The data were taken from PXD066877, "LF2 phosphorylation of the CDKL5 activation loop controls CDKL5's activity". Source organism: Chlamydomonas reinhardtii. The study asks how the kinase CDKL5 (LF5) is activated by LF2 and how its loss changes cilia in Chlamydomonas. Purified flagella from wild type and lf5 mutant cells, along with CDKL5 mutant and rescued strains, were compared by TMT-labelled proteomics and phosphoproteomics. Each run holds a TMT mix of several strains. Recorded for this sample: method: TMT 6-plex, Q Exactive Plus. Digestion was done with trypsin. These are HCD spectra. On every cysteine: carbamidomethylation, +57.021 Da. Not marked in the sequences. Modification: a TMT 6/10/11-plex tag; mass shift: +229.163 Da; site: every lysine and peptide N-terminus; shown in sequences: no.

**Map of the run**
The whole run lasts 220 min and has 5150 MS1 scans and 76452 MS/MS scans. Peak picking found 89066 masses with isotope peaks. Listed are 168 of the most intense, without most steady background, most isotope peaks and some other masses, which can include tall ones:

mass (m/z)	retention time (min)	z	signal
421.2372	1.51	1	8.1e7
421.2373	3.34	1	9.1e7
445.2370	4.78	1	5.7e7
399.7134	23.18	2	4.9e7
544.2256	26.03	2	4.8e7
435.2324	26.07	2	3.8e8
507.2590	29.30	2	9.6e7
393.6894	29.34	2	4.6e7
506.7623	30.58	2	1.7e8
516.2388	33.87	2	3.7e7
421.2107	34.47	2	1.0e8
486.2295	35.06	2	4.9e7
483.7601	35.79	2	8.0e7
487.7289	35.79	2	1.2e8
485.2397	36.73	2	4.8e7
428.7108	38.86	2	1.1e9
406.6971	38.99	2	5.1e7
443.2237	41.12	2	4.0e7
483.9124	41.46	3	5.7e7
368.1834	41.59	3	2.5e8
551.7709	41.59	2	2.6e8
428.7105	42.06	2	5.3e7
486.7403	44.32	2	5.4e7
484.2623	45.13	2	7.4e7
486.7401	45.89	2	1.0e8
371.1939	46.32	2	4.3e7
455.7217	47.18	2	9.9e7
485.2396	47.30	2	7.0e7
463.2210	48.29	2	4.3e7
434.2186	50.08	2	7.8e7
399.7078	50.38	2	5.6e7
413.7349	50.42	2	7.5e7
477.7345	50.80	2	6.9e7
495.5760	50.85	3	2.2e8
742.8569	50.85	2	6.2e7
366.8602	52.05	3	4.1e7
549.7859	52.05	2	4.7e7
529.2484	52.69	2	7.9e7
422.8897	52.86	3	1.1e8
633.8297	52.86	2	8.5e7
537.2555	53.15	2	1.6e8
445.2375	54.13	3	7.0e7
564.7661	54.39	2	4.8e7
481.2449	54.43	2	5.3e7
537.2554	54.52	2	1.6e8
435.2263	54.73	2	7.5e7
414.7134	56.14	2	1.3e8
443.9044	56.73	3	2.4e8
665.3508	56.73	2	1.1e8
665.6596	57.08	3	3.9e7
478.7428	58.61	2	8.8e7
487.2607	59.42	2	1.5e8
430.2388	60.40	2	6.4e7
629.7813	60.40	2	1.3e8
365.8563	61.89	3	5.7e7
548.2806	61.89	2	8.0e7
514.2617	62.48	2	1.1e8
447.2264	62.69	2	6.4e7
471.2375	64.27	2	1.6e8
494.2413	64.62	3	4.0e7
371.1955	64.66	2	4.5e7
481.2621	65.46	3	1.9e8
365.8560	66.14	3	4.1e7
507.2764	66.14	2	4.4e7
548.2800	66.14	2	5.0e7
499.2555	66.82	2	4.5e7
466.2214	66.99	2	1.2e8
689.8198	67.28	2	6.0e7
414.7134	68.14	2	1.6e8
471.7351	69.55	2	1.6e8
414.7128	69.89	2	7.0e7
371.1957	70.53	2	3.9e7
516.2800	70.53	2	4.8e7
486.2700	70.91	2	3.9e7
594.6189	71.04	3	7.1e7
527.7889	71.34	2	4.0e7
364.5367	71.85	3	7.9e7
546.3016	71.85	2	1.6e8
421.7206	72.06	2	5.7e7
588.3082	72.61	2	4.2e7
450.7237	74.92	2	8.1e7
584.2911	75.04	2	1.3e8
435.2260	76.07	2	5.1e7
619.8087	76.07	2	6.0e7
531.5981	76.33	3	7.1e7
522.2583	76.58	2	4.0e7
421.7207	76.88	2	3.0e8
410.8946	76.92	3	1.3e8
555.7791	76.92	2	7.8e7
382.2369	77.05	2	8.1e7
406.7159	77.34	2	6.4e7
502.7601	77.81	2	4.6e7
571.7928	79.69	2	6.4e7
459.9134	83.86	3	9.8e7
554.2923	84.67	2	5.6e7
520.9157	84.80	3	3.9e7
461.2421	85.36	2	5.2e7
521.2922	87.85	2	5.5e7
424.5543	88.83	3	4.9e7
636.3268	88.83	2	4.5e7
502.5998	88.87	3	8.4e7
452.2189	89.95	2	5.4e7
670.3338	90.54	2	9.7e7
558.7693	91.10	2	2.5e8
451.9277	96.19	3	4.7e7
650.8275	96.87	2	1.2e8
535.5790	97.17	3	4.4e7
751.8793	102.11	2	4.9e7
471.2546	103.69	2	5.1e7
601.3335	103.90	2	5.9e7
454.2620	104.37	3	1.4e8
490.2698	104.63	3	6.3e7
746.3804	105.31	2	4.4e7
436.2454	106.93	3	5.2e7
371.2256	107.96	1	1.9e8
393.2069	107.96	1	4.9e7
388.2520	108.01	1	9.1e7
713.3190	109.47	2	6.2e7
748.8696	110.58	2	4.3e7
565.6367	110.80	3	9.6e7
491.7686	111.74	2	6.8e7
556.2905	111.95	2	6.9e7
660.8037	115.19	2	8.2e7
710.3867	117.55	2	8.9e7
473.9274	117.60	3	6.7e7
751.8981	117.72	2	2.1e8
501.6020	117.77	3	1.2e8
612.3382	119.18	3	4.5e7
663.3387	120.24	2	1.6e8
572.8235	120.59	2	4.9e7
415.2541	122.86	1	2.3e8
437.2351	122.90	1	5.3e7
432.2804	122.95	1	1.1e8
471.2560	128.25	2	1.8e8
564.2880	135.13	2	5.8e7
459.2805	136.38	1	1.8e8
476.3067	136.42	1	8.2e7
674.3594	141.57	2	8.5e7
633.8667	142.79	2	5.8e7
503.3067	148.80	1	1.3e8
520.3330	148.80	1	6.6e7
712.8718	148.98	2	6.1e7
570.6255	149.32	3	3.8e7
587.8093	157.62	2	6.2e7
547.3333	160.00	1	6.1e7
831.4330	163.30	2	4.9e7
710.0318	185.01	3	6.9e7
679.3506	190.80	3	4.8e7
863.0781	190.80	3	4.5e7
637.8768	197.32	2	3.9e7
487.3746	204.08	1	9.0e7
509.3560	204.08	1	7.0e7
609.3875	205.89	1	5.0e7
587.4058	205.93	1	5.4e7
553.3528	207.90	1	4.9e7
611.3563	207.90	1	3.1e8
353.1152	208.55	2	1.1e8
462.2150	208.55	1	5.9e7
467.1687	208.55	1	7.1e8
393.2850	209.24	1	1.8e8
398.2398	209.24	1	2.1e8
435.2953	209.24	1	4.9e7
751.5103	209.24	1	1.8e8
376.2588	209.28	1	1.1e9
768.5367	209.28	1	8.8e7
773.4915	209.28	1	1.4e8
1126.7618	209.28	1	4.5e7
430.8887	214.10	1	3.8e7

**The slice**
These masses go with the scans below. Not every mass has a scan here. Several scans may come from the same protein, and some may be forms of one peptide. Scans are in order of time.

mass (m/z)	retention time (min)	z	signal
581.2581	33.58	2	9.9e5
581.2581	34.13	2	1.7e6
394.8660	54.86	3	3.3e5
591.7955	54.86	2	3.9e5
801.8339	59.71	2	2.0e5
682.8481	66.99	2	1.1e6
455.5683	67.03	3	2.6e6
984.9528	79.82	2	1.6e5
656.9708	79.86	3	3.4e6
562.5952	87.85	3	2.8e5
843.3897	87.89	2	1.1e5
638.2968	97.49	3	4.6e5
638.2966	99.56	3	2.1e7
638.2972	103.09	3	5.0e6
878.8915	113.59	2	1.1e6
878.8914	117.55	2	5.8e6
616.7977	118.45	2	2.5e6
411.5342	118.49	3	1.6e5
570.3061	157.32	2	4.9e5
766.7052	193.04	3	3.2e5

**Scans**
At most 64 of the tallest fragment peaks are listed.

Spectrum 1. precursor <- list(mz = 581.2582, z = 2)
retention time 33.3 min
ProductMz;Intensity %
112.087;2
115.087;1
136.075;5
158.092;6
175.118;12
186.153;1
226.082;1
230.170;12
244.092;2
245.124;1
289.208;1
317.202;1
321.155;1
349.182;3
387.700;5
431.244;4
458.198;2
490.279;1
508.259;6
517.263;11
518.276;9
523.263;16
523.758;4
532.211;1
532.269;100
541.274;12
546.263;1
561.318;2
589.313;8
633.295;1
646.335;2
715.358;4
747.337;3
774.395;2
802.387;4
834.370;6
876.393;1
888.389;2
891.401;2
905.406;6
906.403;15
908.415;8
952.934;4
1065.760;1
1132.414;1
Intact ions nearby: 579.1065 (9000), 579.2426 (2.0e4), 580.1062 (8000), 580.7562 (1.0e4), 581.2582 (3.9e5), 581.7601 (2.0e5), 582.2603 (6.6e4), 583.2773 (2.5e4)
Best candidate: SNSAGS(ph)SSR
Probability: 98%
From: CCDC113/CCDC96 coiled-coil domain-containing protein (CHLRE_03g160050v5, A0A2K3DWC0)
What each peak is: 175.118 = y(1) +R, 349.182 = y(3) +SS, 317.202 = b(1) +S, 431.244 = b(2) +N, 518.276 = b(3) +S, 589.313 = b(4) +A, 646.335 = b(5) +G, 158.092 = y(1)-NH3, 245.124 = y(2)-NH3, 546.263 = y(6)-H3PO4, 633.295 = y(7)-H3PO4, 747.337 = y(8)-H3PO4, 715.358 = b(6)-H3PO4, 802.387 = b(7)-H3PO4, 289.208 = a(1), 490.279 = a(3), 561.318 = a(4), 532.269 = precursor-H3PO4^2+, 112.087 = immonium R-NH3, 230.170 = tag ion

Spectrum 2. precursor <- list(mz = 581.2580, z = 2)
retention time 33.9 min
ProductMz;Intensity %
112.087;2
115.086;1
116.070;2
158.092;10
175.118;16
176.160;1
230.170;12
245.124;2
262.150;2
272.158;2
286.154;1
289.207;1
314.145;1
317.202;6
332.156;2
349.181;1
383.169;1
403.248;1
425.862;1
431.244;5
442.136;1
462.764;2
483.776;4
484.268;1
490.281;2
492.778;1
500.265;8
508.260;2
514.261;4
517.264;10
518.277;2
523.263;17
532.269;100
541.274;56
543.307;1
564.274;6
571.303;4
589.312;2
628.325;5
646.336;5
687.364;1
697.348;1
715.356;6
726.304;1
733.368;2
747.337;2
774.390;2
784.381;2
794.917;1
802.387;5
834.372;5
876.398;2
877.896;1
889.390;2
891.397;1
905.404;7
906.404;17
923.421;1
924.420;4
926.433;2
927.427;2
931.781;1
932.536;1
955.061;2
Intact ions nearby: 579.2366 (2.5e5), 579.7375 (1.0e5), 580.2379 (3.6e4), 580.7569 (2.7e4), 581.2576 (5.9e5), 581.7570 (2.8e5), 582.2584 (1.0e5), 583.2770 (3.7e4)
The same precursor as scan 1. A modification may sit on another residue here, which would move the fragments between the two sites. The peaks in common include that scan's b(1), b(2), y(1) and y(3).
Best candidate: SNS(ph)AGSSSR
Probability: 90%
Could also be: SNSAGS(ph)SSR (5%)
Localization is not certain.
From: CCDC113/CCDC96 coiled-coil domain-containing protein (CHLRE_03g160050v5, A0A2K3DWC0)
What each peak is, assuming the first: 175.118 = y(1) +R, 262.150 = y(2) +S, 349.181 = y(3) +S, 564.274 = y(6) +AGS, 317.202 = b(1) +S, 431.244 = b(2) +N, 726.304 = b(5) +S(ph)AG, 158.092 = y(1)-NH3, 245.124 = y(2)-NH3, 332.156 = y(3)-NH3, 747.337 = y(8)-H3PO4, 500.265 = b(3)-H3PO4, 571.303 = b(4)-H3PO4, 628.325 = b(5)-H3PO4, 715.356 = b(6)-H3PO4, 802.387 = b(7)-H3PO4, 289.207 = a(1), 403.248 = a(2), 532.269 = precursor-H3PO4^2+, 112.087 = immonium R-NH3, 230.170 = tag ion

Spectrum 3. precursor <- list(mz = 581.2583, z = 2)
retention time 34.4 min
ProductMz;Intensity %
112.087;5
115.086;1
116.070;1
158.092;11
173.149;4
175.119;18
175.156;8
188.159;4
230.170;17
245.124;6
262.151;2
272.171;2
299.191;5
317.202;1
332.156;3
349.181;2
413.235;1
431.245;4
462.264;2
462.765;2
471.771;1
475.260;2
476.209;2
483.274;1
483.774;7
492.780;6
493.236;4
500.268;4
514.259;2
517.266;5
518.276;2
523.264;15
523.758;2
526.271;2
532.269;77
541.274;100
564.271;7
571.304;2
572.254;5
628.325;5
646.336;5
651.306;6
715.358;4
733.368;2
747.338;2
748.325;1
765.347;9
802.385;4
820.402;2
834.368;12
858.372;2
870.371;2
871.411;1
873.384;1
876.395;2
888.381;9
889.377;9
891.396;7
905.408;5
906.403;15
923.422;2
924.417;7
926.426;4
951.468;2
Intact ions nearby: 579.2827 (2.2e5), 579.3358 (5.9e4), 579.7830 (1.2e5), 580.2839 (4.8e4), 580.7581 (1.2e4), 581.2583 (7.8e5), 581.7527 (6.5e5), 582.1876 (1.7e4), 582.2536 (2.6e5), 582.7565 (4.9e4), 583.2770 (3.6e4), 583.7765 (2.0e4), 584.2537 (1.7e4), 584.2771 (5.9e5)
Same precursor as scan 2. A modification may sit on another residue here, which would move the fragments between the two sites. Recurring here: that scan's y(1), y(2), y(3) and y(6).
Best candidate: S(ph)NSAGSSSR
Probability: 95%
From: CCDC113/CCDC96 coiled-coil domain-containing protein (CHLRE_03g160050v5, A0A2K3DWC0)
What each peak is: 175.119 = y(1) +R, 262.151 = y(2) +S, 349.181 = y(3) +S, 493.236 = y(5) +GS, 564.271 = y(6) +A, 651.306 = y(7) +S, 765.347 = y(8) +N, 158.092 = y(1)-NH3, 245.124 = y(2)-NH3, 332.156 = y(3)-NH3, 476.209 = y(5)-NH3, 747.338 = y(8)-H2O, 748.325 = y(8)-NH3, 413.235 = b(2)-H3PO4, 500.268 = b(3)-H3PO4, 571.304 = b(4)-H3PO4, 628.325 = b(5)-H3PO4, 715.358 = b(6)-H3PO4, 802.385 = b(7)-H3PO4, 532.269 = precursor-H3PO4^2+, 572.254 = precursor-H2O^2+, 112.087 = immonium R-NH3, 230.170 = tag ion

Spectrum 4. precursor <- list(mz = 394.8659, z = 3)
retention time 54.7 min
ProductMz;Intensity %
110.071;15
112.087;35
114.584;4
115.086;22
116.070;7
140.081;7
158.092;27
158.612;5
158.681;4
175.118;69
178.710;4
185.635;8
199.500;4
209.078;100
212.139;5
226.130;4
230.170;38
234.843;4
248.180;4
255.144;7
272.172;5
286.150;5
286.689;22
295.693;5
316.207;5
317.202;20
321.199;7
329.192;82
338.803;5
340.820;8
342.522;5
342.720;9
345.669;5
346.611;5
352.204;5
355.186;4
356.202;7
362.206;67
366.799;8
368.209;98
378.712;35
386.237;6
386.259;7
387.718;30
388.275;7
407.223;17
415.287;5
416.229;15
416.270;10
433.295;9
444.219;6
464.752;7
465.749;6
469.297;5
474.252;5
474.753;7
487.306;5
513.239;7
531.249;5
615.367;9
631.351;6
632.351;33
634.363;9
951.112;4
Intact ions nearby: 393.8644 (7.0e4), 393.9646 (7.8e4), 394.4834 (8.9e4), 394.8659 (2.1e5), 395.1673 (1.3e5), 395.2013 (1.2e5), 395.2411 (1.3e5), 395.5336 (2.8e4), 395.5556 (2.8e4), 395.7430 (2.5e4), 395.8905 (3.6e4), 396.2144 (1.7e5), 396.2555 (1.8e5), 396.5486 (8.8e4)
Best candidate: SVRS(ph)DGPR
Probability: 98%
From: Protein kinase domain-containing protein (CHLRE_01g046052v5, A0A2K3E7Q9)
What each peak is: 175.118 = y(1) +R, 272.172 = y(2) +P, 329.192 = y(3) +G, 444.219 = y(4) +D, 317.202 = b(1) +S, 416.270 = b(2) +V, 286.689 = b(3)^2+ +R, 158.092 = y(1)-NH3, 255.144 = y(2)-NH3, 513.239 = y(5)-H3PO4, 321.199 = b(4)-H3PO4^2+, 378.712 = b(5)-H3PO4^2+, 407.223 = b(6)-H3PO4^2+, 388.275 = a(2), 362.206 = precursor-H3PO4^3+, 112.087 = immonium R-NH3, 230.170 = tag ion

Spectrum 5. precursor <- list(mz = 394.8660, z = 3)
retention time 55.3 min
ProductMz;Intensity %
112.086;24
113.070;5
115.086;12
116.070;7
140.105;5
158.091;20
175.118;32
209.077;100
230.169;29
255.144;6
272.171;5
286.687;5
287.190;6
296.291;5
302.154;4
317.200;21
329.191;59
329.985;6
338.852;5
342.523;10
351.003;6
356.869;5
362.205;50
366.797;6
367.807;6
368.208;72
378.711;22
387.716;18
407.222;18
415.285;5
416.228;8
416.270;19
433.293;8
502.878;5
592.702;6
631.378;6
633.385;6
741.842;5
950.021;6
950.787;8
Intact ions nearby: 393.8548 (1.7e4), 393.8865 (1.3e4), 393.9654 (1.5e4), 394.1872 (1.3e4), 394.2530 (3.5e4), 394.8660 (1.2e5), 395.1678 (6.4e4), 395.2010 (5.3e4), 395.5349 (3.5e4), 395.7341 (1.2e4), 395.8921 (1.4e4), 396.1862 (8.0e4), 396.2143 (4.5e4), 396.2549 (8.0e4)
Same precursor as scan 4. The peaks in common include that scan's b(1), b(2), b(3)^2+, y(1), y(2) and y(3).
Best candidate: SVRS(ph)DGPR
Probability: 90%
From: Protein kinase domain-containing protein (CHLRE_01g046052v5, A0A2K3E7Q9)
What each peak is: 175.118 = y(1) +R, 272.171 = y(2) +P, 329.191 = y(3) +G, 317.200 = b(1) +S, 416.270 = b(2) +V, 286.687 = b(3)^2+ +R, 158.091 = y(1)-NH3, 255.144 = y(2)-NH3, 378.711 = b(5)-H3PO4^2+, 407.222 = b(6)-H3PO4^2+, 362.205 = precursor-H3PO4^3+, 112.086 = immonium R-NH3, 230.169 = tag ion

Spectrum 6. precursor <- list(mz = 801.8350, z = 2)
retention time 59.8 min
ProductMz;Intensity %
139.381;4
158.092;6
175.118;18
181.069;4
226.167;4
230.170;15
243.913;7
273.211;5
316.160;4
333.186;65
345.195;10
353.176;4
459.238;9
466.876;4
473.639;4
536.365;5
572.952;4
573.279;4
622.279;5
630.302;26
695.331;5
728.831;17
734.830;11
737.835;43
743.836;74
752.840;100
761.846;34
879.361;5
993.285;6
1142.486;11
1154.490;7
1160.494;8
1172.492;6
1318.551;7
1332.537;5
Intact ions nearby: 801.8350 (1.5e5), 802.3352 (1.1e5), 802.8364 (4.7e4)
Best candidate: DGGGGGPSS(ph)SSDTGR
Probability: 50%
Could also be: DGGGGGPS(ph)SSSDTGR (35%); DGGGGGPSSS(ph)SDTGR (5%)
Localization is not certain.
From: Protein kinase domain-containing protein (CHLRE_01g046052v5, A0A2K3E7Q9)
What each peak is, assuming the first: 175.118 = y(1) +R, 333.186 = y(3) +TG, 622.279 = y(6) +SSD, 345.195 = b(1) +D, 459.238 = b(3) +GG, 573.279 = b(5) +GG, 630.302 = b(6) +G, 158.092 = y(1)-NH3, 316.160 = y(3)-NH3, 1160.494 = y(14)-H3PO4, 1172.492 = b(12)-H3PO4, 752.840 = precursor-H3PO4^2+, 230.170 = tag ion

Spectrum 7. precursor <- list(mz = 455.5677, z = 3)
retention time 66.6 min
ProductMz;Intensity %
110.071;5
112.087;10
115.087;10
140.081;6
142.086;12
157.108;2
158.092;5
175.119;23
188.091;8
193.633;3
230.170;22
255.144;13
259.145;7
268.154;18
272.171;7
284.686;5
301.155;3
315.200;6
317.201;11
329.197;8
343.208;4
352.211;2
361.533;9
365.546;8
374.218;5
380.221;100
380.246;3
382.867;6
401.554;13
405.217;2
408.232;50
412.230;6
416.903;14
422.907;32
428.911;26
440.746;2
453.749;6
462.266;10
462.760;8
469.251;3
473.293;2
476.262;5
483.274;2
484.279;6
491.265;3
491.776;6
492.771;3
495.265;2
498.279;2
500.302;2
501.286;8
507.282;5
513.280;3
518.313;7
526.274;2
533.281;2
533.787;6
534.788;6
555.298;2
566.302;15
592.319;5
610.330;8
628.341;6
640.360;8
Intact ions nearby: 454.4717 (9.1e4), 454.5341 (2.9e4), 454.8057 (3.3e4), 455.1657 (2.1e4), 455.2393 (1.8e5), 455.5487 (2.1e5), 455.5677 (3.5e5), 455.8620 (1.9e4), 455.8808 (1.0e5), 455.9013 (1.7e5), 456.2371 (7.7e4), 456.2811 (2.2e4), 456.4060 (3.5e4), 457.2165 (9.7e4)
Best candidate: SPSRPTS(ph)APR
Probability: 90%
Could also be: SPSRPT(ph)SAPR (5%)
Localization is not certain.
From: Protein kinase domain-containing protein (CHLRE_01g046052v5, A0A2K3E7Q9)
What each peak is, assuming the first: 175.119 = y(1) +R, 272.171 = y(2) +P, 343.208 = y(3) +A, 317.201 = b(1) +S, 501.286 = b(3) +PS, 329.197 = b(4)^2+ +R, 157.108 = y(1)-H2O, 158.092 = y(1)-NH3, 255.144 = y(2)-NH3, 412.230 = y(4)-H3PO4, 513.280 = y(5)-H3PO4, 610.330 = y(6)-H3PO4, 483.274 = b(3)-H2O, 640.360 = b(4)-NH3, 462.760 = b(7)-H3PO4^2+, 498.279 = b(8)-H3PO4^2+, 473.293 = a(3), 422.907 = precursor-H3PO4^3+, 112.087 = immonium R-NH3, 230.170 = tag ion

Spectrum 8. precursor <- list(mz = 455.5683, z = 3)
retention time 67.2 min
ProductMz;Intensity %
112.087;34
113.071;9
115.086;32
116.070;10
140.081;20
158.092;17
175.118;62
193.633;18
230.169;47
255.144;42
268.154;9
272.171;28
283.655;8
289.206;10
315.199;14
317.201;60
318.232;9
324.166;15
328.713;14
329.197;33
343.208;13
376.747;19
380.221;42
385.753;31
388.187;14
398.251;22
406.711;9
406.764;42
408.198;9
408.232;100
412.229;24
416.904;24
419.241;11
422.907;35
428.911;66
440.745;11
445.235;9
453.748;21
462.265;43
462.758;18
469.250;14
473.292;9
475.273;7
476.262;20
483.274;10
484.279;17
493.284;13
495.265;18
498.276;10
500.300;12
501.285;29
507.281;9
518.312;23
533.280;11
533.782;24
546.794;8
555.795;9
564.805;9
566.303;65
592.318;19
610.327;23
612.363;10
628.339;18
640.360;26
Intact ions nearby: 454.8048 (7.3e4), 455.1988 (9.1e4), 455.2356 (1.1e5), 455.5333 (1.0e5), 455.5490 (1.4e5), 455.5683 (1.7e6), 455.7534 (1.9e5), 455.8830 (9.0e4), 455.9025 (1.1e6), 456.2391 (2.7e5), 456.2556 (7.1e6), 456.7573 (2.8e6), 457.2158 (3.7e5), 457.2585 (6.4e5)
The same precursor as scan 7. Shared peaks include scan 7's b(1), b(3), b(4)^2+, y(1), y(2) and y(3).
Best candidate: SPSRPTS(ph)APR
Probability: 70%
Could also be: SPSRPT(ph)SAPR (25%)
Localization is not certain.
From: Protein kinase domain-containing protein (CHLRE_01g046052v5, A0A2K3E7Q9)
What each peak is, assuming the first: 175.118 = y(1) +R, 272.171 = y(2) +P, 343.208 = y(3) +A, 317.201 = b(1) +S, 501.285 = b(3) +PS, 329.197 = b(4)^2+ +R, 158.092 = y(1)-NH3, 255.144 = y(2)-NH3, 412.229 = y(4)-H3PO4, 610.327 = y(6)-H3PO4, 483.274 = b(3)-H2O, 640.360 = b(4)-NH3, 419.241 = b(6)-H2O^2+, 462.758 = b(7)-H3PO4^2+, 498.276 = b(8)-H3PO4^2+, 289.206 = a(1), 473.292 = a(3), 422.907 = precursor-H3PO4^3+, 112.087 = immonium R-NH3, 230.169 = tag ion

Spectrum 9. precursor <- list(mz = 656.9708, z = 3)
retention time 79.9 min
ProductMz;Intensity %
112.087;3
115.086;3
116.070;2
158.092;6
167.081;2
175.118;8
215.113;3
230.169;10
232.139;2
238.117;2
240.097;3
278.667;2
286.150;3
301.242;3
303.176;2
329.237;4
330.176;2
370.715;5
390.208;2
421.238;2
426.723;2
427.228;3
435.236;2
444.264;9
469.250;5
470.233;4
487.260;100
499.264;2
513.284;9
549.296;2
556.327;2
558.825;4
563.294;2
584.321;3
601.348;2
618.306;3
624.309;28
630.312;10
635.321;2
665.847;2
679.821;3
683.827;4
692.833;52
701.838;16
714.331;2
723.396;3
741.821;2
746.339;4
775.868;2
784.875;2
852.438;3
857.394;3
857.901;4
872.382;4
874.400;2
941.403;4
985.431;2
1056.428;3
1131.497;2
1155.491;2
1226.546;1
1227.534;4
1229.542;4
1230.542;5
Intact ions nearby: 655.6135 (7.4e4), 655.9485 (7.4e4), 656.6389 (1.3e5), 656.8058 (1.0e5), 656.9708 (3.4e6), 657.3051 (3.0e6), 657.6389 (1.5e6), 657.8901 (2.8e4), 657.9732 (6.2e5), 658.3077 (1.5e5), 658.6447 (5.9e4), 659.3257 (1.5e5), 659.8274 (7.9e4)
Best candidate: VDS(ph)AREQQGSDPSAGR
Probability: 99%
From: Protein kinase domain-containing protein (CHLRE_01g046052v5, A0A2K3E7Q9)
What each peak is: 175.118 = y(1) +R, 232.139 = y(2) +G, 303.176 = y(3) +A, 390.208 = y(4) +S, 487.260 = y(5) +P, 746.339 = y(8) +GSD, 874.400 = y(9) +Q, 1131.497 = y(11) +EQ, 679.821 = y(13)^2+ +AR, 329.237 = b(1) +V, 444.264 = b(2) +D, 741.821 = b(11)^2+, 158.092 = y(1)-NH3, 215.113 = y(2)-NH3, 286.150 = y(3)-NH3, 469.250 = y(5)-H2O, 470.233 = y(5)-NH3, 985.431 = y(10)-NH3, 714.331 = y(14)-H3PO4^2+, 513.284 = b(3)-H3PO4, 584.321 = b(4)-H3PO4, 370.715 = b(5)-H3PO4^2+, 435.236 = b(6)-H3PO4^2+, 499.264 = b(7)-H3PO4^2+, 563.294 = b(8)-H3PO4^2+, 635.321 = b(10)-H3PO4^2+, 692.833 = b(11)-H3PO4^2+, 784.875 = b(13)-H3PO4^2+, 301.242 = a(1), 624.309 = precursor-H3PO4^3+, 112.087 = immonium R-NH3, 230.169 = tag ion

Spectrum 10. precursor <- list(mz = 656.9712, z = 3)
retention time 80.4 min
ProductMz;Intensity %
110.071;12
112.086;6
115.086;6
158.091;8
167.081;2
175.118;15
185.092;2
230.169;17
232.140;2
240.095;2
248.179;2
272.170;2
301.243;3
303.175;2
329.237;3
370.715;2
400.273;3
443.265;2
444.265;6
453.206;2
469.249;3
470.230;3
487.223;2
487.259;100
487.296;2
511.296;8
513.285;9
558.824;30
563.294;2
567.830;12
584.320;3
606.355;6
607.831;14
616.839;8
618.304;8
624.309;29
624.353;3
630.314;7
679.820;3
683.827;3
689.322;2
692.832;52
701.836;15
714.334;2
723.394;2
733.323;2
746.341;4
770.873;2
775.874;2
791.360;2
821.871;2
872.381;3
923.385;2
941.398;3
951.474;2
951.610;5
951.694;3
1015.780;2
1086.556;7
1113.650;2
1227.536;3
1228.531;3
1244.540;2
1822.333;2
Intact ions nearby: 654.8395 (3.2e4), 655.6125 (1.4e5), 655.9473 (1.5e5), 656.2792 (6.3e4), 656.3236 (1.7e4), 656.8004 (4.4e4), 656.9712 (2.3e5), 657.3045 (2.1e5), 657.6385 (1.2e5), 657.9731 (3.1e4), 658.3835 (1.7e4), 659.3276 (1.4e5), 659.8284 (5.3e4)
Same precursor as scan 9. Recurring here: scan 9's b(1), b(2), y(1), y(2), y(3), y(5), y(8) and y(13)^2+.
Best candidate: VDS(ph)AREQQGSDPSAGR
Probability: 99%
From: Protein kinase domain-containing protein (CHLRE_01g046052v5, A0A2K3E7Q9)
What each peak is: 175.118 = y(1) +R, 232.140 = y(2) +G, 303.175 = y(3) +A, 487.259 = y(5) +PS, 689.322 = y(7) +SD, 746.341 = y(8) +G, 679.820 = y(13)^2+, 329.237 = b(1) +V, 444.265 = b(2) +D, 158.091 = y(1)-NH3, 469.249 = y(5)-H2O, 470.230 = y(5)-NH3, 714.334 = y(14)-H3PO4^2+, 513.285 = b(3)-H3PO4, 584.320 = b(4)-H3PO4, 370.715 = b(5)-H3PO4^2+, 563.294 = b(8)-H3PO4^2+, 692.832 = b(11)-H3PO4^2+, 301.243 = a(1), 624.309 = precursor-H3PO4^3+, 167.081 = internal-PS-H2O, 185.092 = internal-PS, 112.086 = immonium R-NH3, 230.169 = tag ion

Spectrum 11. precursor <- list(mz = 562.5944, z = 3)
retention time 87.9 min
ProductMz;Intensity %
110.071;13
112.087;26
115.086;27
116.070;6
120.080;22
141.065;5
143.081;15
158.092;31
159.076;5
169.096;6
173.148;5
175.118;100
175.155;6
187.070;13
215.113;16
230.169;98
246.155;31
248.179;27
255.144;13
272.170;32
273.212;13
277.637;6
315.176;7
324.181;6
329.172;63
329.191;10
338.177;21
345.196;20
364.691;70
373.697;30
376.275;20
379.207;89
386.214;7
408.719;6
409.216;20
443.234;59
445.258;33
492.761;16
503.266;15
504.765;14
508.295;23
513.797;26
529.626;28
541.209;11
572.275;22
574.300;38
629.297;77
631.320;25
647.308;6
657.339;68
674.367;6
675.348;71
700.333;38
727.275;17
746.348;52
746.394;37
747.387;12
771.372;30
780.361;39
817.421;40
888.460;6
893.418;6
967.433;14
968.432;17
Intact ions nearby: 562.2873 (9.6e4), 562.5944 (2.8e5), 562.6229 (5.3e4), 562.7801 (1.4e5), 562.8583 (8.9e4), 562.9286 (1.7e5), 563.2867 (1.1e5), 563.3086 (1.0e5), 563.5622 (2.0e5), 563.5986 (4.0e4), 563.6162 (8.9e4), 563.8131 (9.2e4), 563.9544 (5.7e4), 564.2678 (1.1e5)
Best candidate: SGAETAAAAGEGGT(ph)AR
Probability: 99%
From: Protein kinase domain-containing protein (CHLRE_01g046052v5, A0A2K3E7Q9)
What each peak is: 175.118 = y(1) +R, 246.155 = y(2) +A, 541.209 = y(5) +GGT(ph), 727.275 = y(7) +GE, 445.258 = b(3) +SGA, 574.300 = b(4) +E, 675.348 = b(5) +T, 746.394 = b(6) +A, 817.421 = b(7) +A, 888.460 = b(8) +A, 158.092 = y(1)-NH3, 329.191 = y(3)-H3PO4, 386.214 = y(4)-H3PO4, 443.234 = y(5)-H3PO4, 572.275 = y(6)-H3PO4, 629.297 = y(7)-H3PO4, 700.333 = y(8)-H3PO4, 771.372 = y(9)-H3PO4, 657.339 = b(5)-H2O, 115.086 = internal-AA-CO, 143.081 = internal-AA, 159.076 = internal-GE-CO, 187.070 = internal-GE, 112.087 = immonium R-NH3, 230.169 = tag ion

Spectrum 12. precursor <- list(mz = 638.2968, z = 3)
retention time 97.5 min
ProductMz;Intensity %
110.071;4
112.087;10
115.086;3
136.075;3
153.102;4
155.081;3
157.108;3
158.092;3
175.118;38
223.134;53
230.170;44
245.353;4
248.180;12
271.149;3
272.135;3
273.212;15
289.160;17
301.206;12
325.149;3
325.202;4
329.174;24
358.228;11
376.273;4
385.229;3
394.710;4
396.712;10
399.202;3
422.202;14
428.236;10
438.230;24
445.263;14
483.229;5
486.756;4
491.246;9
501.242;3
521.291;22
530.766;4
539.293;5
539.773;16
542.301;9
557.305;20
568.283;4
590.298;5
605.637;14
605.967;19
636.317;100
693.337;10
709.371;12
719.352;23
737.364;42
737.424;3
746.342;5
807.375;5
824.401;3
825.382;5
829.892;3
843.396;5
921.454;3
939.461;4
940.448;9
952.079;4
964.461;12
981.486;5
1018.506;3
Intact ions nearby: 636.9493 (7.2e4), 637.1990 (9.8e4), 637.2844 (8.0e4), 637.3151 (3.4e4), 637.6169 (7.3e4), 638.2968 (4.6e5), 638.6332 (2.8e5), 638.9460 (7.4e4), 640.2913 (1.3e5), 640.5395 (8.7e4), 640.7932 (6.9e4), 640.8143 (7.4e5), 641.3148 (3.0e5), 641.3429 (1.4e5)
Best candidate: AGYDTPPSGT(ph)PDGGRR
Probability: 95%
From: CCDC113/CCDC96 coiled-coil domain-containing protein (CHLRE_03g160050v5, A0A2K3DWC0)
What each peak is: 175.118 = y(1) +R, 445.263 = y(4) +GGR, 223.134 = y(4)^2+, 329.174 = y(6)^2+ +PD, 301.206 = b(1) +A, 358.228 = b(2) +G, 521.291 = b(3) +Y, 636.317 = b(4) +D, 737.364 = b(5) +T, 1018.506 = b(8) +PPS, 157.108 = y(1)-H2O, 158.092 = y(1)-NH3, 428.236 = y(4)-NH3, 272.135 = y(5)-NH3^2+, 399.202 = y(8)-H3PO4^2+, 981.486 = y(10)-H3PO4, 491.246 = y(10)-H3PO4^2+, 539.773 = y(11)-H3PO4^2+, 590.298 = y(12)-H3PO4^2+, 719.352 = b(5)-H2O, 273.212 = a(1), 709.371 = a(5), 605.637 = precursor-H3PO4^3+, 271.149 = internal-GGR, 483.229 = internal-PDGGR, 112.087 = immonium R-NH3, 136.075 = immonium Y, 230.170 = tag ion, 605.967 = precursor-H3PO4^3+ 13C

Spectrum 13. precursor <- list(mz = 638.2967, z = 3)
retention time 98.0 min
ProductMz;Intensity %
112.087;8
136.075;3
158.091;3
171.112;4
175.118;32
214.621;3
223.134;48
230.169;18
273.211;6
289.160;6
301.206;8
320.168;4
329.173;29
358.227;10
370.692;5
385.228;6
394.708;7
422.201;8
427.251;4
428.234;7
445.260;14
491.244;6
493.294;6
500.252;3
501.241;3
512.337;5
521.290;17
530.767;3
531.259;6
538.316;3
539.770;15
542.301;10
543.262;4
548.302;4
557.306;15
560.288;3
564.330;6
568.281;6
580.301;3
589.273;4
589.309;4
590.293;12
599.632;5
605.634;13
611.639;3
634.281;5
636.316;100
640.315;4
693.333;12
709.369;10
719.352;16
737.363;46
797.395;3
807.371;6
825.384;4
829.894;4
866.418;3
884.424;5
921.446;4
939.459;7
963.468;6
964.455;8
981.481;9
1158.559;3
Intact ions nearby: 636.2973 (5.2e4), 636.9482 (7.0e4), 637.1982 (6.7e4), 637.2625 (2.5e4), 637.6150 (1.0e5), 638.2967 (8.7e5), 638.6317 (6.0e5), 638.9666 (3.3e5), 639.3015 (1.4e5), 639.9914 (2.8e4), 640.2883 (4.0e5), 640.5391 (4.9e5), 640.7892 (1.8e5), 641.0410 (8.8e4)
The same precursor as scan 12. Shared peaks include scan 12's b(2), b(3), b(4), b(5), y(1), y(4), y(4)^2+ and y(6)^2+.
Best candidate: AGYDTPPSGT(ph)PDGGRR
Probability: 95%
Could also be: AGYDTPPS(ph)GTPDGGRR (5%)
Localization is not certain.
From: CCDC113/CCDC96 coiled-coil domain-containing protein (CHLRE_03g160050v5, A0A2K3DWC0)
What each peak is, assuming the first: 175.118 = y(1) +R, 445.260 = y(4) +GGR, 223.134 = y(4)^2+, 560.288 = y(5) +D, 329.173 = y(6)^2+ +P, 301.206 = b(1) +A, 358.227 = b(2) +G, 521.290 = b(3) +Y, 636.316 = b(4) +D, 737.363 = b(5) +T, 158.091 = y(1)-NH3, 427.251 = y(4)-H2O, 428.234 = y(4)-NH3, 214.621 = y(4)-NH3^2+, 543.262 = y(5)-NH3, 640.315 = y(6)-NH3, 320.168 = y(6)-H2O^2+, 370.692 = y(7)-H3PO4^2+, 797.395 = y(8)-H3PO4, 884.424 = y(9)-H3PO4, 981.481 = y(10)-H3PO4, 491.244 = y(10)-H3PO4^2+, 539.770 = y(11)-H3PO4^2+, 590.293 = y(12)-H3PO4^2+, 719.352 = b(5)-H2O, 1158.559 = b(10)-H3PO4, 273.211 = a(1), 493.294 = a(3), 709.369 = a(5), 605.634 = precursor-H3PO4^3+, 112.087 = immonium R-NH3, 136.075 = immonium Y, 230.169 = tag ion

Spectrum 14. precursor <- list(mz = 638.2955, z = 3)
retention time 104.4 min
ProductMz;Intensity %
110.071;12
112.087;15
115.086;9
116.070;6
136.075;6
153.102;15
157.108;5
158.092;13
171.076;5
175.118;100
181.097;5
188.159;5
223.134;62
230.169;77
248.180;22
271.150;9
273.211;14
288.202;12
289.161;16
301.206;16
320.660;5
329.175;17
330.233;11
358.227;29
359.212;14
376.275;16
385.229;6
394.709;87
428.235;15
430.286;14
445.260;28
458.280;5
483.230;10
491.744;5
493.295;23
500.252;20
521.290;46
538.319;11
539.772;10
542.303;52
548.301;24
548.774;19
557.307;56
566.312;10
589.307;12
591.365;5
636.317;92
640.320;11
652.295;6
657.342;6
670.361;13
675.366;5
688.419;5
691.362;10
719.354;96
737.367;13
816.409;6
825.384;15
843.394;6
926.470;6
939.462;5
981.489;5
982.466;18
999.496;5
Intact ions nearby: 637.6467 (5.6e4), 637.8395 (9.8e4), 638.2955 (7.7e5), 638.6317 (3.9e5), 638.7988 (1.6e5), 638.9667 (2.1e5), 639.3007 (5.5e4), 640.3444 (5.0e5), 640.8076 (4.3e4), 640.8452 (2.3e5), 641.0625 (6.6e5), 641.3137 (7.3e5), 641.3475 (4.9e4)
The same precursor as scan 13, but 6 min later. A modification may sit on another residue here, which would move the fragments between the two sites. Shared peaks include scan 13's b(1), b(2), b(3), b(4), y(1), y(4), y(4)^2+ and y(6)^2+.
Best candidate: AGYDT(ph)PPSGTPDGGRR
Probability: 95%
From: CCDC113/CCDC96 coiled-coil domain-containing protein (CHLRE_03g160050v5, A0A2K3DWC0)
What each peak is: 175.118 = y(1) +R, 445.260 = y(4) +GGR, 223.134 = y(4)^2+, 657.342 = y(6) +PD, 329.175 = y(6)^2+, 999.496 = y(10), 500.252 = y(10)^2+, 548.774 = y(11)^2+ +P, 301.206 = b(1) +A, 358.227 = b(2) +G, 521.290 = b(3) +Y, 636.317 = b(4) +D, 157.108 = y(1)-H2O, 158.092 = y(1)-NH3, 428.235 = y(4)-NH3, 640.320 = y(6)-NH3, 320.660 = y(6)-NH3^2+, 981.489 = y(10)-H2O, 982.466 = y(10)-NH3, 491.744 = y(10)-NH3^2+, 539.772 = y(11)-H2O^2+, 719.354 = b(5)-H3PO4, 816.409 = b(6)-H3PO4, 273.211 = a(1), 330.233 = a(2), 493.295 = a(3), 271.150 = internal-GGR, 483.230 = internal-PDGGR, 112.087 = immonium R-NH3, 136.075 = immonium Y, 230.169 = tag ion

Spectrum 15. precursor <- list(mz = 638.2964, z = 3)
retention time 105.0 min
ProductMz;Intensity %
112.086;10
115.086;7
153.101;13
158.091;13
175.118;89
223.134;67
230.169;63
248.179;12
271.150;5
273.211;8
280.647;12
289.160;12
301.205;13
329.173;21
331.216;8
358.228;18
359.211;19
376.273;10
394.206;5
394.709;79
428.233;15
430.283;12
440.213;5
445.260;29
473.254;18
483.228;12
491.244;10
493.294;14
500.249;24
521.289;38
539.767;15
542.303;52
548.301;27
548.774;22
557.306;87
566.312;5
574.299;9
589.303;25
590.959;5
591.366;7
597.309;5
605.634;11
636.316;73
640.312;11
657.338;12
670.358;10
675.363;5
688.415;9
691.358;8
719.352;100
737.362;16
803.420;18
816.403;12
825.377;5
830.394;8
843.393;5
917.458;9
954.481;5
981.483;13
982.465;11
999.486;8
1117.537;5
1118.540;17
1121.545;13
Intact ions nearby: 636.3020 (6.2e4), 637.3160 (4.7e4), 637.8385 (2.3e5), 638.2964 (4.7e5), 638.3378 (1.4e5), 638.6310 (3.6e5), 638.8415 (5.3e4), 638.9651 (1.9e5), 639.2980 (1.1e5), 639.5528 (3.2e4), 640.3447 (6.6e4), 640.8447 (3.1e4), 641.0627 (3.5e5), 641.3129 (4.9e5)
The same precursor as scan 13, but 7 min later. A modification may sit on another residue here, which would move the fragments between the two sites. The peaks in common include that scan's b(1), b(2), b(3), b(4), y(1), y(4), y(4)^2+ and y(6)^2+.
Best candidate: AGYDT(ph)PPSGTPDGGRR
Probability: 70%
Could also be: AGYDTPPSGT(ph)PDGGRR (20%); AGYDTPPS(ph)GTPDGGRR (10%)
Localization is not certain.
From: CCDC113/CCDC96 coiled-coil domain-containing protein (CHLRE_03g160050v5, A0A2K3DWC0)
What each peak is, assuming the first: 175.118 = y(1) +R, 331.216 = y(2) +R, 445.260 = y(4) +GG, 223.134 = y(4)^2+, 280.647 = y(5)^2+ +D, 657.338 = y(6) +P, 329.173 = y(6)^2+, 999.486 = y(10), 500.249 = y(10)^2+, 548.774 = y(11)^2+ +P, 301.205 = b(1) +A, 358.228 = b(2) +G, 521.289 = b(3) +Y, 636.316 = b(4) +D, 158.091 = y(1)-NH3, 428.233 = y(4)-NH3, 640.312 = y(6)-NH3, 981.483 = y(10)-H2O, 982.465 = y(10)-NH3, 491.244 = y(10)-H2O^2+, 539.767 = y(11)-H2O^2+, 719.352 = b(5)-H3PO4, 816.403 = b(6)-H3PO4, 273.211 = a(1), 493.294 = a(3), 605.634 = precursor-H3PO4^3+, 271.150 = internal-GGR, 440.213 = internal-PPSGT, 483.228 = internal-PDGGR, 112.086 = immonium R-NH3, 230.169 = tag ion

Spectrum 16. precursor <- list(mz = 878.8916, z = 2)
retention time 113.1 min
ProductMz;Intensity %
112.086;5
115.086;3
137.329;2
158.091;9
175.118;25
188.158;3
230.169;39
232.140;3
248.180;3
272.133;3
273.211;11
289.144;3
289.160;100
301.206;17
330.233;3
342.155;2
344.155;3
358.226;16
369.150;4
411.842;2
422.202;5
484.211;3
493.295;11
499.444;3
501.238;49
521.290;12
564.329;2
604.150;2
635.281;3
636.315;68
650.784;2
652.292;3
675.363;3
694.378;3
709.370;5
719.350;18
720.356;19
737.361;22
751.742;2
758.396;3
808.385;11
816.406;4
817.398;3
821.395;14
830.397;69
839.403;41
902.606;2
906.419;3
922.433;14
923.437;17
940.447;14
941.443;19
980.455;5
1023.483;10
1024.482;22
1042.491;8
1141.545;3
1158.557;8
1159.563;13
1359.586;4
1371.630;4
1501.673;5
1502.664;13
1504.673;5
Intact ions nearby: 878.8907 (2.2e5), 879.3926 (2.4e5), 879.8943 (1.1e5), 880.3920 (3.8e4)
Against scan 14, the neutral mass is about 156.10 Da lighter. Shared peaks include that scan's b(1), b(2), b(3), b(4) and y(1). Moved by the same mass: that scan's y(4) to 289.160 (y(3) here), y(6) to 501.238 (y(5) here).
Best candidate: AGYDTPPSGT(ph)PDGGR
Probability: 60%
Could also be: AGYDT(ph)PPSGTPDGGR (20%); AGYDTPPS(ph)GTPDGGR (15%)
Localization is not certain.
From: CCDC113/CCDC96 coiled-coil domain-containing protein (CHLRE_03g160050v5, A0A2K3DWC0)
What each peak is, assuming the first: 175.118 = y(1) +R, 232.140 = y(2) +G, 289.160 = y(3) +G, 501.238 = y(5) +PD, 301.206 = b(1) +A, 358.226 = b(2) +G, 521.290 = b(3) +Y, 636.315 = b(4) +D, 737.361 = b(5) +T, 158.091 = y(1)-NH3, 272.133 = y(3)-NH3, 484.211 = y(5)-NH3, 922.433 = y(10)-H3PO4, 1023.483 = y(11)-H3PO4, 719.350 = b(5)-H2O, 816.406 = b(6)-H2O, 1158.557 = b(10)-H3PO4, 273.211 = a(1), 330.233 = a(2), 493.295 = a(3), 709.370 = a(5), 112.086 = immonium R-NH3, 230.169 = tag ion

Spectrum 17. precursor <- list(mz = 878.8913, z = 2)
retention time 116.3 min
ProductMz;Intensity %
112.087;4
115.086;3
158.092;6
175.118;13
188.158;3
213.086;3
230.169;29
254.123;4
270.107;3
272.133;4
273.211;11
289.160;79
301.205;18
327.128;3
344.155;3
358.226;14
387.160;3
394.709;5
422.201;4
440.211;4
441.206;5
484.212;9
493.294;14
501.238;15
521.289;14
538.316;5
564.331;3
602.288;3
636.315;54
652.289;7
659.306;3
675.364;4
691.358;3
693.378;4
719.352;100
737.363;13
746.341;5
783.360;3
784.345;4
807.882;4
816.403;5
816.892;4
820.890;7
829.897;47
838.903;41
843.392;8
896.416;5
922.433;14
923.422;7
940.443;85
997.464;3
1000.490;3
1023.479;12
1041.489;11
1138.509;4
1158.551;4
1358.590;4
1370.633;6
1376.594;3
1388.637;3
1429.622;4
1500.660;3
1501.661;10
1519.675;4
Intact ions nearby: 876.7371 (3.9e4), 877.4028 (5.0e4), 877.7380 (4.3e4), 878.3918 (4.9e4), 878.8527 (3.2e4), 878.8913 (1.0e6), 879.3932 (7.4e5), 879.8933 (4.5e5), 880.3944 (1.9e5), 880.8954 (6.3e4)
Against scan 14, this peptide measures about 156.10 Da lighter. Recurring here: that scan's b(1), b(2), b(3), b(4) and y(1). Moved by the same mass, divided by the ion's charge: scan 14's y(4) to 289.160 (y(3) here), y(6) to 501.238 (y(5) here), y(10) to 843.392 (y(9) here), y(10)^2+ to 422.201 (y(9)^2+ here).
Best candidate: AGYDT(ph)PPSGTPDGGR
Probability: 99%
From: CCDC113/CCDC96 coiled-coil domain-containing protein (CHLRE_03g160050v5, A0A2K3DWC0)
What each peak is: 175.118 = y(1) +R, 289.160 = y(3) +GG, 501.238 = y(5) +PD, 602.288 = y(6) +T, 659.306 = y(7) +G, 746.341 = y(8) +S, 843.392 = y(9) +P, 422.201 = y(9)^2+, 940.443 = y(10) +P, 301.205 = b(1) +A, 358.226 = b(2) +G, 521.289 = b(3) +Y, 636.315 = b(4) +D, 158.092 = y(1)-NH3, 272.133 = y(3)-NH3, 387.160 = y(4)-NH3, 484.212 = y(5)-NH3, 922.433 = y(10)-H2O, 923.422 = y(10)-NH3, 1023.479 = y(11)-H3PO4, 1138.509 = y(12)-H3PO4, 1358.590 = y(14)-H3PO4, 719.352 = b(5)-H3PO4, 816.403 = b(6)-H3PO4, 1000.490 = b(8)-H3PO4, 1158.551 = b(10)-H3PO4, 1370.633 = b(12)-H3PO4, 273.211 = a(1), 493.294 = a(3), 829.897 = precursor-H3PO4^2+, 213.086 = internal-PD, 270.107 = internal-PDG, 327.128 = internal-PDGG, 440.211 = internal-PPSGT, 112.087 = immonium R-NH3, 230.169 = tag ion

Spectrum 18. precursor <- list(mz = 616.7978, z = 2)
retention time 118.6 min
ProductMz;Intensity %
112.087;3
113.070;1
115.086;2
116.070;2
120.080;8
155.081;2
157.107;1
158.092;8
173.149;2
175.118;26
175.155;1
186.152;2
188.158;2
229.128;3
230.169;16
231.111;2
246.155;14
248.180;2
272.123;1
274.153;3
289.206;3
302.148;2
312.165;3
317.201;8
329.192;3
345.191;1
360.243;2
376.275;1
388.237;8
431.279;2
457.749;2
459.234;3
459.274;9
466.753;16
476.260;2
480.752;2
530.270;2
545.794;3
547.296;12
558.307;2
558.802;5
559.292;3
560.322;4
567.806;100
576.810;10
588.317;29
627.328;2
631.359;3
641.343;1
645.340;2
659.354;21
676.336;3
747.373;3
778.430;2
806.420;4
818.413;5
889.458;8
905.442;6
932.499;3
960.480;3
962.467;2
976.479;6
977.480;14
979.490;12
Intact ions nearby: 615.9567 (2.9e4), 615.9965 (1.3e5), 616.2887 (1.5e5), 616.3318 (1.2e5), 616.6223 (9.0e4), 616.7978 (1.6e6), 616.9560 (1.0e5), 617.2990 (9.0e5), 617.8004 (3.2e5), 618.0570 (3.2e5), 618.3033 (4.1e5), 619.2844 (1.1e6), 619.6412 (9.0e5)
Best candidate: SAAEAFT(ph)AR
Probability: 99%
From: Protein kinase domain-containing protein (CHLRE_01g046052v5, A0A2K3E7Q9)
What each peak is: 175.118 = y(1) +R, 246.155 = y(2) +A, 317.201 = b(1) +S, 388.237 = b(2) +A, 459.274 = b(3) +A, 588.317 = b(4) +E, 659.354 = b(5) +A, 806.420 = b(6) +F, 157.107 = y(1)-H2O, 158.092 = y(1)-NH3, 229.128 = y(2)-NH3, 329.192 = y(3)-H3PO4, 476.260 = y(4)-H3PO4, 547.296 = y(5)-H3PO4, 274.153 = y(5)-H3PO4^2+, 676.336 = y(6)-H3PO4, 747.373 = y(7)-H3PO4, 818.413 = y(8)-H3PO4, 641.343 = b(5)-H2O, 889.458 = b(7)-H3PO4, 289.206 = a(1), 360.243 = a(2), 431.279 = a(3), 560.322 = a(4), 631.359 = a(5), 778.430 = a(6), 567.806 = precursor-H3PO4^2+, 272.123 = internal-AAE, 112.087 = immonium R-NH3, 120.080 = immonium F, 230.169 = tag ion

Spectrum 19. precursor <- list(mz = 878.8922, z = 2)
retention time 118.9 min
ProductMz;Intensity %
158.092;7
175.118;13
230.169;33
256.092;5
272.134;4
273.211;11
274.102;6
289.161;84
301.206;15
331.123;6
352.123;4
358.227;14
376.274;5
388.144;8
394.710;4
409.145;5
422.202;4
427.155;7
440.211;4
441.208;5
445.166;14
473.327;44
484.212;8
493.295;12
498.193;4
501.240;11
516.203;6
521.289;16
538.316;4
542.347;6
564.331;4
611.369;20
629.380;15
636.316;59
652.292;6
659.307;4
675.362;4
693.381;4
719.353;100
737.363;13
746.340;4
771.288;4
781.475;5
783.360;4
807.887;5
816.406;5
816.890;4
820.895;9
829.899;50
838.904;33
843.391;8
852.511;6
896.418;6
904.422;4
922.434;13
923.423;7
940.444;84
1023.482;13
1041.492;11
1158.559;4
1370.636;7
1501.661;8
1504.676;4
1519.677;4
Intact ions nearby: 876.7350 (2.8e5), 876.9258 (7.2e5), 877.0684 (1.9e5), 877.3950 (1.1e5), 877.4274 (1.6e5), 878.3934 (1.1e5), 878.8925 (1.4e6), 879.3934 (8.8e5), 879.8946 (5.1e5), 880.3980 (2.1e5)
The same precursor as scan 17, but 3 min later. Recurring here: scan 17's y(1), y(3), y(5), y(7), y(8), y(9), y(9)^2+ and y(10).
Best candidate: AGYDT(ph)PPSGTPDGGR
Probability: 99%
From: CCDC113/CCDC96 coiled-coil domain-containing protein (CHLRE_03g160050v5, A0A2K3DWC0)
What each peak is: 175.118 = y(1) +R, 289.161 = y(3) +GG, 501.240 = y(5) +PD, 659.307 = y(7) +GT, 746.340 = y(8) +S, 843.391 = y(9) +P, 422.202 = y(9)^2+, 940.444 = y(10) +P, 301.206 = b(1) +A, 358.227 = b(2) +G, 521.289 = b(3) +Y, 636.316 = b(4) +D, 158.092 = y(1)-NH3, 272.134 = y(3)-NH3, 484.212 = y(5)-NH3, 922.434 = y(10)-H2O, 923.423 = y(10)-NH3, 1023.482 = y(11)-H3PO4, 719.353 = b(5)-H3PO4, 816.406 = b(6)-H3PO4, 1158.559 = b(10)-H3PO4, 1370.636 = b(12)-H3PO4, 273.211 = a(1), 493.295 = a(3), 829.899 = precursor-H3PO4^2+, 440.211 = internal-PPSGT, 230.169 = tag ion

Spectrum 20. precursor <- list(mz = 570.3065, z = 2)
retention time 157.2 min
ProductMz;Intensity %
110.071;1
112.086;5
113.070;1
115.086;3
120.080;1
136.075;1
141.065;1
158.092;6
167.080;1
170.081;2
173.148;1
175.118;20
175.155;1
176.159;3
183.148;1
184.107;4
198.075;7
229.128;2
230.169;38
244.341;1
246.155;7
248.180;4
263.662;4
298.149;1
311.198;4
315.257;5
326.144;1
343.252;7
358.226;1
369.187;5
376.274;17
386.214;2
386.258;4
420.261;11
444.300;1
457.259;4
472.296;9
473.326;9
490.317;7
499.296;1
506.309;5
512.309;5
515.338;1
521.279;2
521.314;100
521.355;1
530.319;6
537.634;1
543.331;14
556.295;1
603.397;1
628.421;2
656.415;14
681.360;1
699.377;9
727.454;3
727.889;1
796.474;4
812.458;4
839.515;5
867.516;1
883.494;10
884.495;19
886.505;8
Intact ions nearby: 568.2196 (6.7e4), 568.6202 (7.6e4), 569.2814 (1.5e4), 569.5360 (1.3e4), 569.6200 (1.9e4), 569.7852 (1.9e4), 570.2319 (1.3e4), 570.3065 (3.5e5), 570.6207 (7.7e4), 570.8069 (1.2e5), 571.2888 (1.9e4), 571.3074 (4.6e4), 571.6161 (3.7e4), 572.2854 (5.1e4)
Best candidate: LEALAS(ph)AR
Probability: 95%
From: CCDC113/CCDC96 coiled-coil domain-containing protein (CHLRE_03g160050v5, A0A2K3DWC0)
What each peak is: 175.118 = y(1) +R, 246.155 = y(2) +A, 343.252 = b(1) +L, 472.296 = b(2) +E, 543.331 = b(3) +A, 656.415 = b(4) +L, 727.454 = b(5) +A, 158.092 = y(1)-NH3, 229.128 = y(2)-NH3, 386.214 = y(4)-H3PO4, 499.296 = y(5)-H3PO4, 326.144 = y(6)-NH3^2+, 699.377 = y(7)-H3PO4, 796.474 = b(6)-H3PO4, 867.516 = b(7)-H3PO4, 315.257 = a(1), 444.300 = a(2), 515.338 = a(3), 628.421 = a(4), 521.314 = precursor-H3PO4^2+, 112.086 = immonium R-NH3, 230.169 = tag ion

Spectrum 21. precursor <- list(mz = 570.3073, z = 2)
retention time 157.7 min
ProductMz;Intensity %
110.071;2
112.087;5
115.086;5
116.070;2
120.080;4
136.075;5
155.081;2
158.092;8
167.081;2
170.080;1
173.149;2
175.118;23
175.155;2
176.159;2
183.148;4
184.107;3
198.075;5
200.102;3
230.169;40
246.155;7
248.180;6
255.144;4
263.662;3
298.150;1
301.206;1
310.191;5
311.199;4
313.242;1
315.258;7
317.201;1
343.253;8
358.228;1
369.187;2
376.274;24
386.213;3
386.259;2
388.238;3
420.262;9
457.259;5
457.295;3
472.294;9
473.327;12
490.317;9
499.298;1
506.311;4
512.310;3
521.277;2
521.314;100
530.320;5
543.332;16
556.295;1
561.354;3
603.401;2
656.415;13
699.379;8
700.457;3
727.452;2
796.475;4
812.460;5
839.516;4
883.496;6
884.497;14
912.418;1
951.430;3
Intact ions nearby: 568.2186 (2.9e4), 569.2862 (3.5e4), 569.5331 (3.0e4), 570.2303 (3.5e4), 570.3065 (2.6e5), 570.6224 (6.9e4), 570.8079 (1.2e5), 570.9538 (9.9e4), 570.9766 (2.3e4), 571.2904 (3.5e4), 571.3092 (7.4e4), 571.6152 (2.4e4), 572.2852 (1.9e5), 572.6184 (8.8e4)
The same precursor as scan 20. Shared peaks include that scan's b(1), b(2), b(3), b(4), b(5), y(1) and y(2).
Best candidate: LEALAS(ph)AR
Probability: 85%
From: CCDC113/CCDC96 coiled-coil domain-containing protein (CHLRE_03g160050v5, A0A2K3DWC0)
What each peak is: 175.118 = y(1) +R, 246.155 = y(2) +A, 343.253 = b(1) +L, 472.294 = b(2) +E, 543.332 = b(3) +A, 656.415 = b(4) +L, 727.452 = b(5) +A, 158.092 = y(1)-NH3, 386.213 = y(4)-H3PO4, 499.298 = y(5)-H3PO4, 699.379 = y(7)-H3PO4, 796.475 = b(6)-H3PO4, 315.258 = a(1), 521.314 = precursor-H3PO4^2+, 112.087 = immonium R-NH3, 230.169 = tag ion

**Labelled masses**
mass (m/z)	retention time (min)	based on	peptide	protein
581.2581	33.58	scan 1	SNSAGS(ph)SSR	CCDC113/CCDC96 coiled-coil domain-containing protein (A0A2K3DWC0)
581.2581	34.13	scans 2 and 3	S(ph)NSAGSSSR	CCDC113/CCDC96 coiled-coil domain-containing protein (A0A2K3DWC0)
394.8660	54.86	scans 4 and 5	SVRS(ph)DGPR	Protein kinase domain-containing protein (A0A2K3E7Q9)
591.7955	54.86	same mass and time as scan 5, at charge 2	SVRS(ph)DGPR	Protein kinase domain-containing protein (A0A2K3E7Q9)
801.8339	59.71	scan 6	DGGGGGPSS(ph)SSDTGR (site uncertain)	Protein kinase domain-containing protein (A0A2K3E7Q9)
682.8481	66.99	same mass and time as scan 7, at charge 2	SPSRPTS(ph)APR (site uncertain)	Protein kinase domain-containing protein (A0A2K3E7Q9)
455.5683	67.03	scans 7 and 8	SPSRPTS(ph)APR (site uncertain)	Protein kinase domain-containing protein (A0A2K3E7Q9)
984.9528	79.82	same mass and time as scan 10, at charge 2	VDS(ph)AREQQGSDPSAGR	Protein kinase domain-containing protein (A0A2K3E7Q9)
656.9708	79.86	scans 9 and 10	VDS(ph)AREQQGSDPSAGR	Protein kinase domain-containing protein (A0A2K3E7Q9)
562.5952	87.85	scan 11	SGAETAAAAGEGGT(ph)AR	Protein kinase domain-containing protein (A0A2K3E7Q9)
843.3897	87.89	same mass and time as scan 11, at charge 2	SGAETAAAAGEGGT(ph)AR	Protein kinase domain-containing protein (A0A2K3E7Q9)
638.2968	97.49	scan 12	AGYDTPPSGT(ph)PDGGRR	CCDC113/CCDC96 coiled-coil domain-containing protein (A0A2K3DWC0)
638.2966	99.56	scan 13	AGYDTPPSGT(ph)PDGGRR (site uncertain)	CCDC113/CCDC96 coiled-coil domain-containing protein (A0A2K3DWC0)
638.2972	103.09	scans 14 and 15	AGYDT(ph)PPSGTPDGGRR	CCDC113/CCDC96 coiled-coil domain-containing protein (A0A2K3DWC0)
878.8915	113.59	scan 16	AGYDTPPSGT(ph)PDGGR (site uncertain)	CCDC113/CCDC96 coiled-coil domain-containing protein (A0A2K3DWC0)
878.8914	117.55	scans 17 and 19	AGYDT(ph)PPSGTPDGGR	CCDC113/CCDC96 coiled-coil domain-containing protein (A0A2K3DWC0)
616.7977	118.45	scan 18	SAAEAFT(ph)AR	Protein kinase domain-containing protein (A0A2K3E7Q9)
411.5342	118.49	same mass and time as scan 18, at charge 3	SAAEAFT(ph)AR	Protein kinase domain-containing protein (A0A2K3E7Q9)
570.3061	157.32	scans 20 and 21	LEALAS(ph)AR	CCDC113/CCDC96 coiled-coil domain-containing protein (A0A2K3DWC0)
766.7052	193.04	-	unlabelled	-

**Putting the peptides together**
- Scans 1, 2, 3, 12, 13, 14, 15, 16, 17, 19, 20 and 21: 4 peptides of CCDC113/CCDC96 coiled-coil domain-containing protein (CHLRE_03g160050v5, A0A2K3DWC0). These scans cover residues 42-57 and 78-94 of its 490 residues.
- Scans 4, 5, 6, 7, 8, 9, 10, 11 and 18: 6 peptides of Protein kinase domain-containing protein (CHLRE_01g046052v5, A0A2K3E7Q9). These scans cover residues 268-283, 582-597, 899-906, 1136-1150, 1661-1669 and 1807-1816 of its 1941 residues.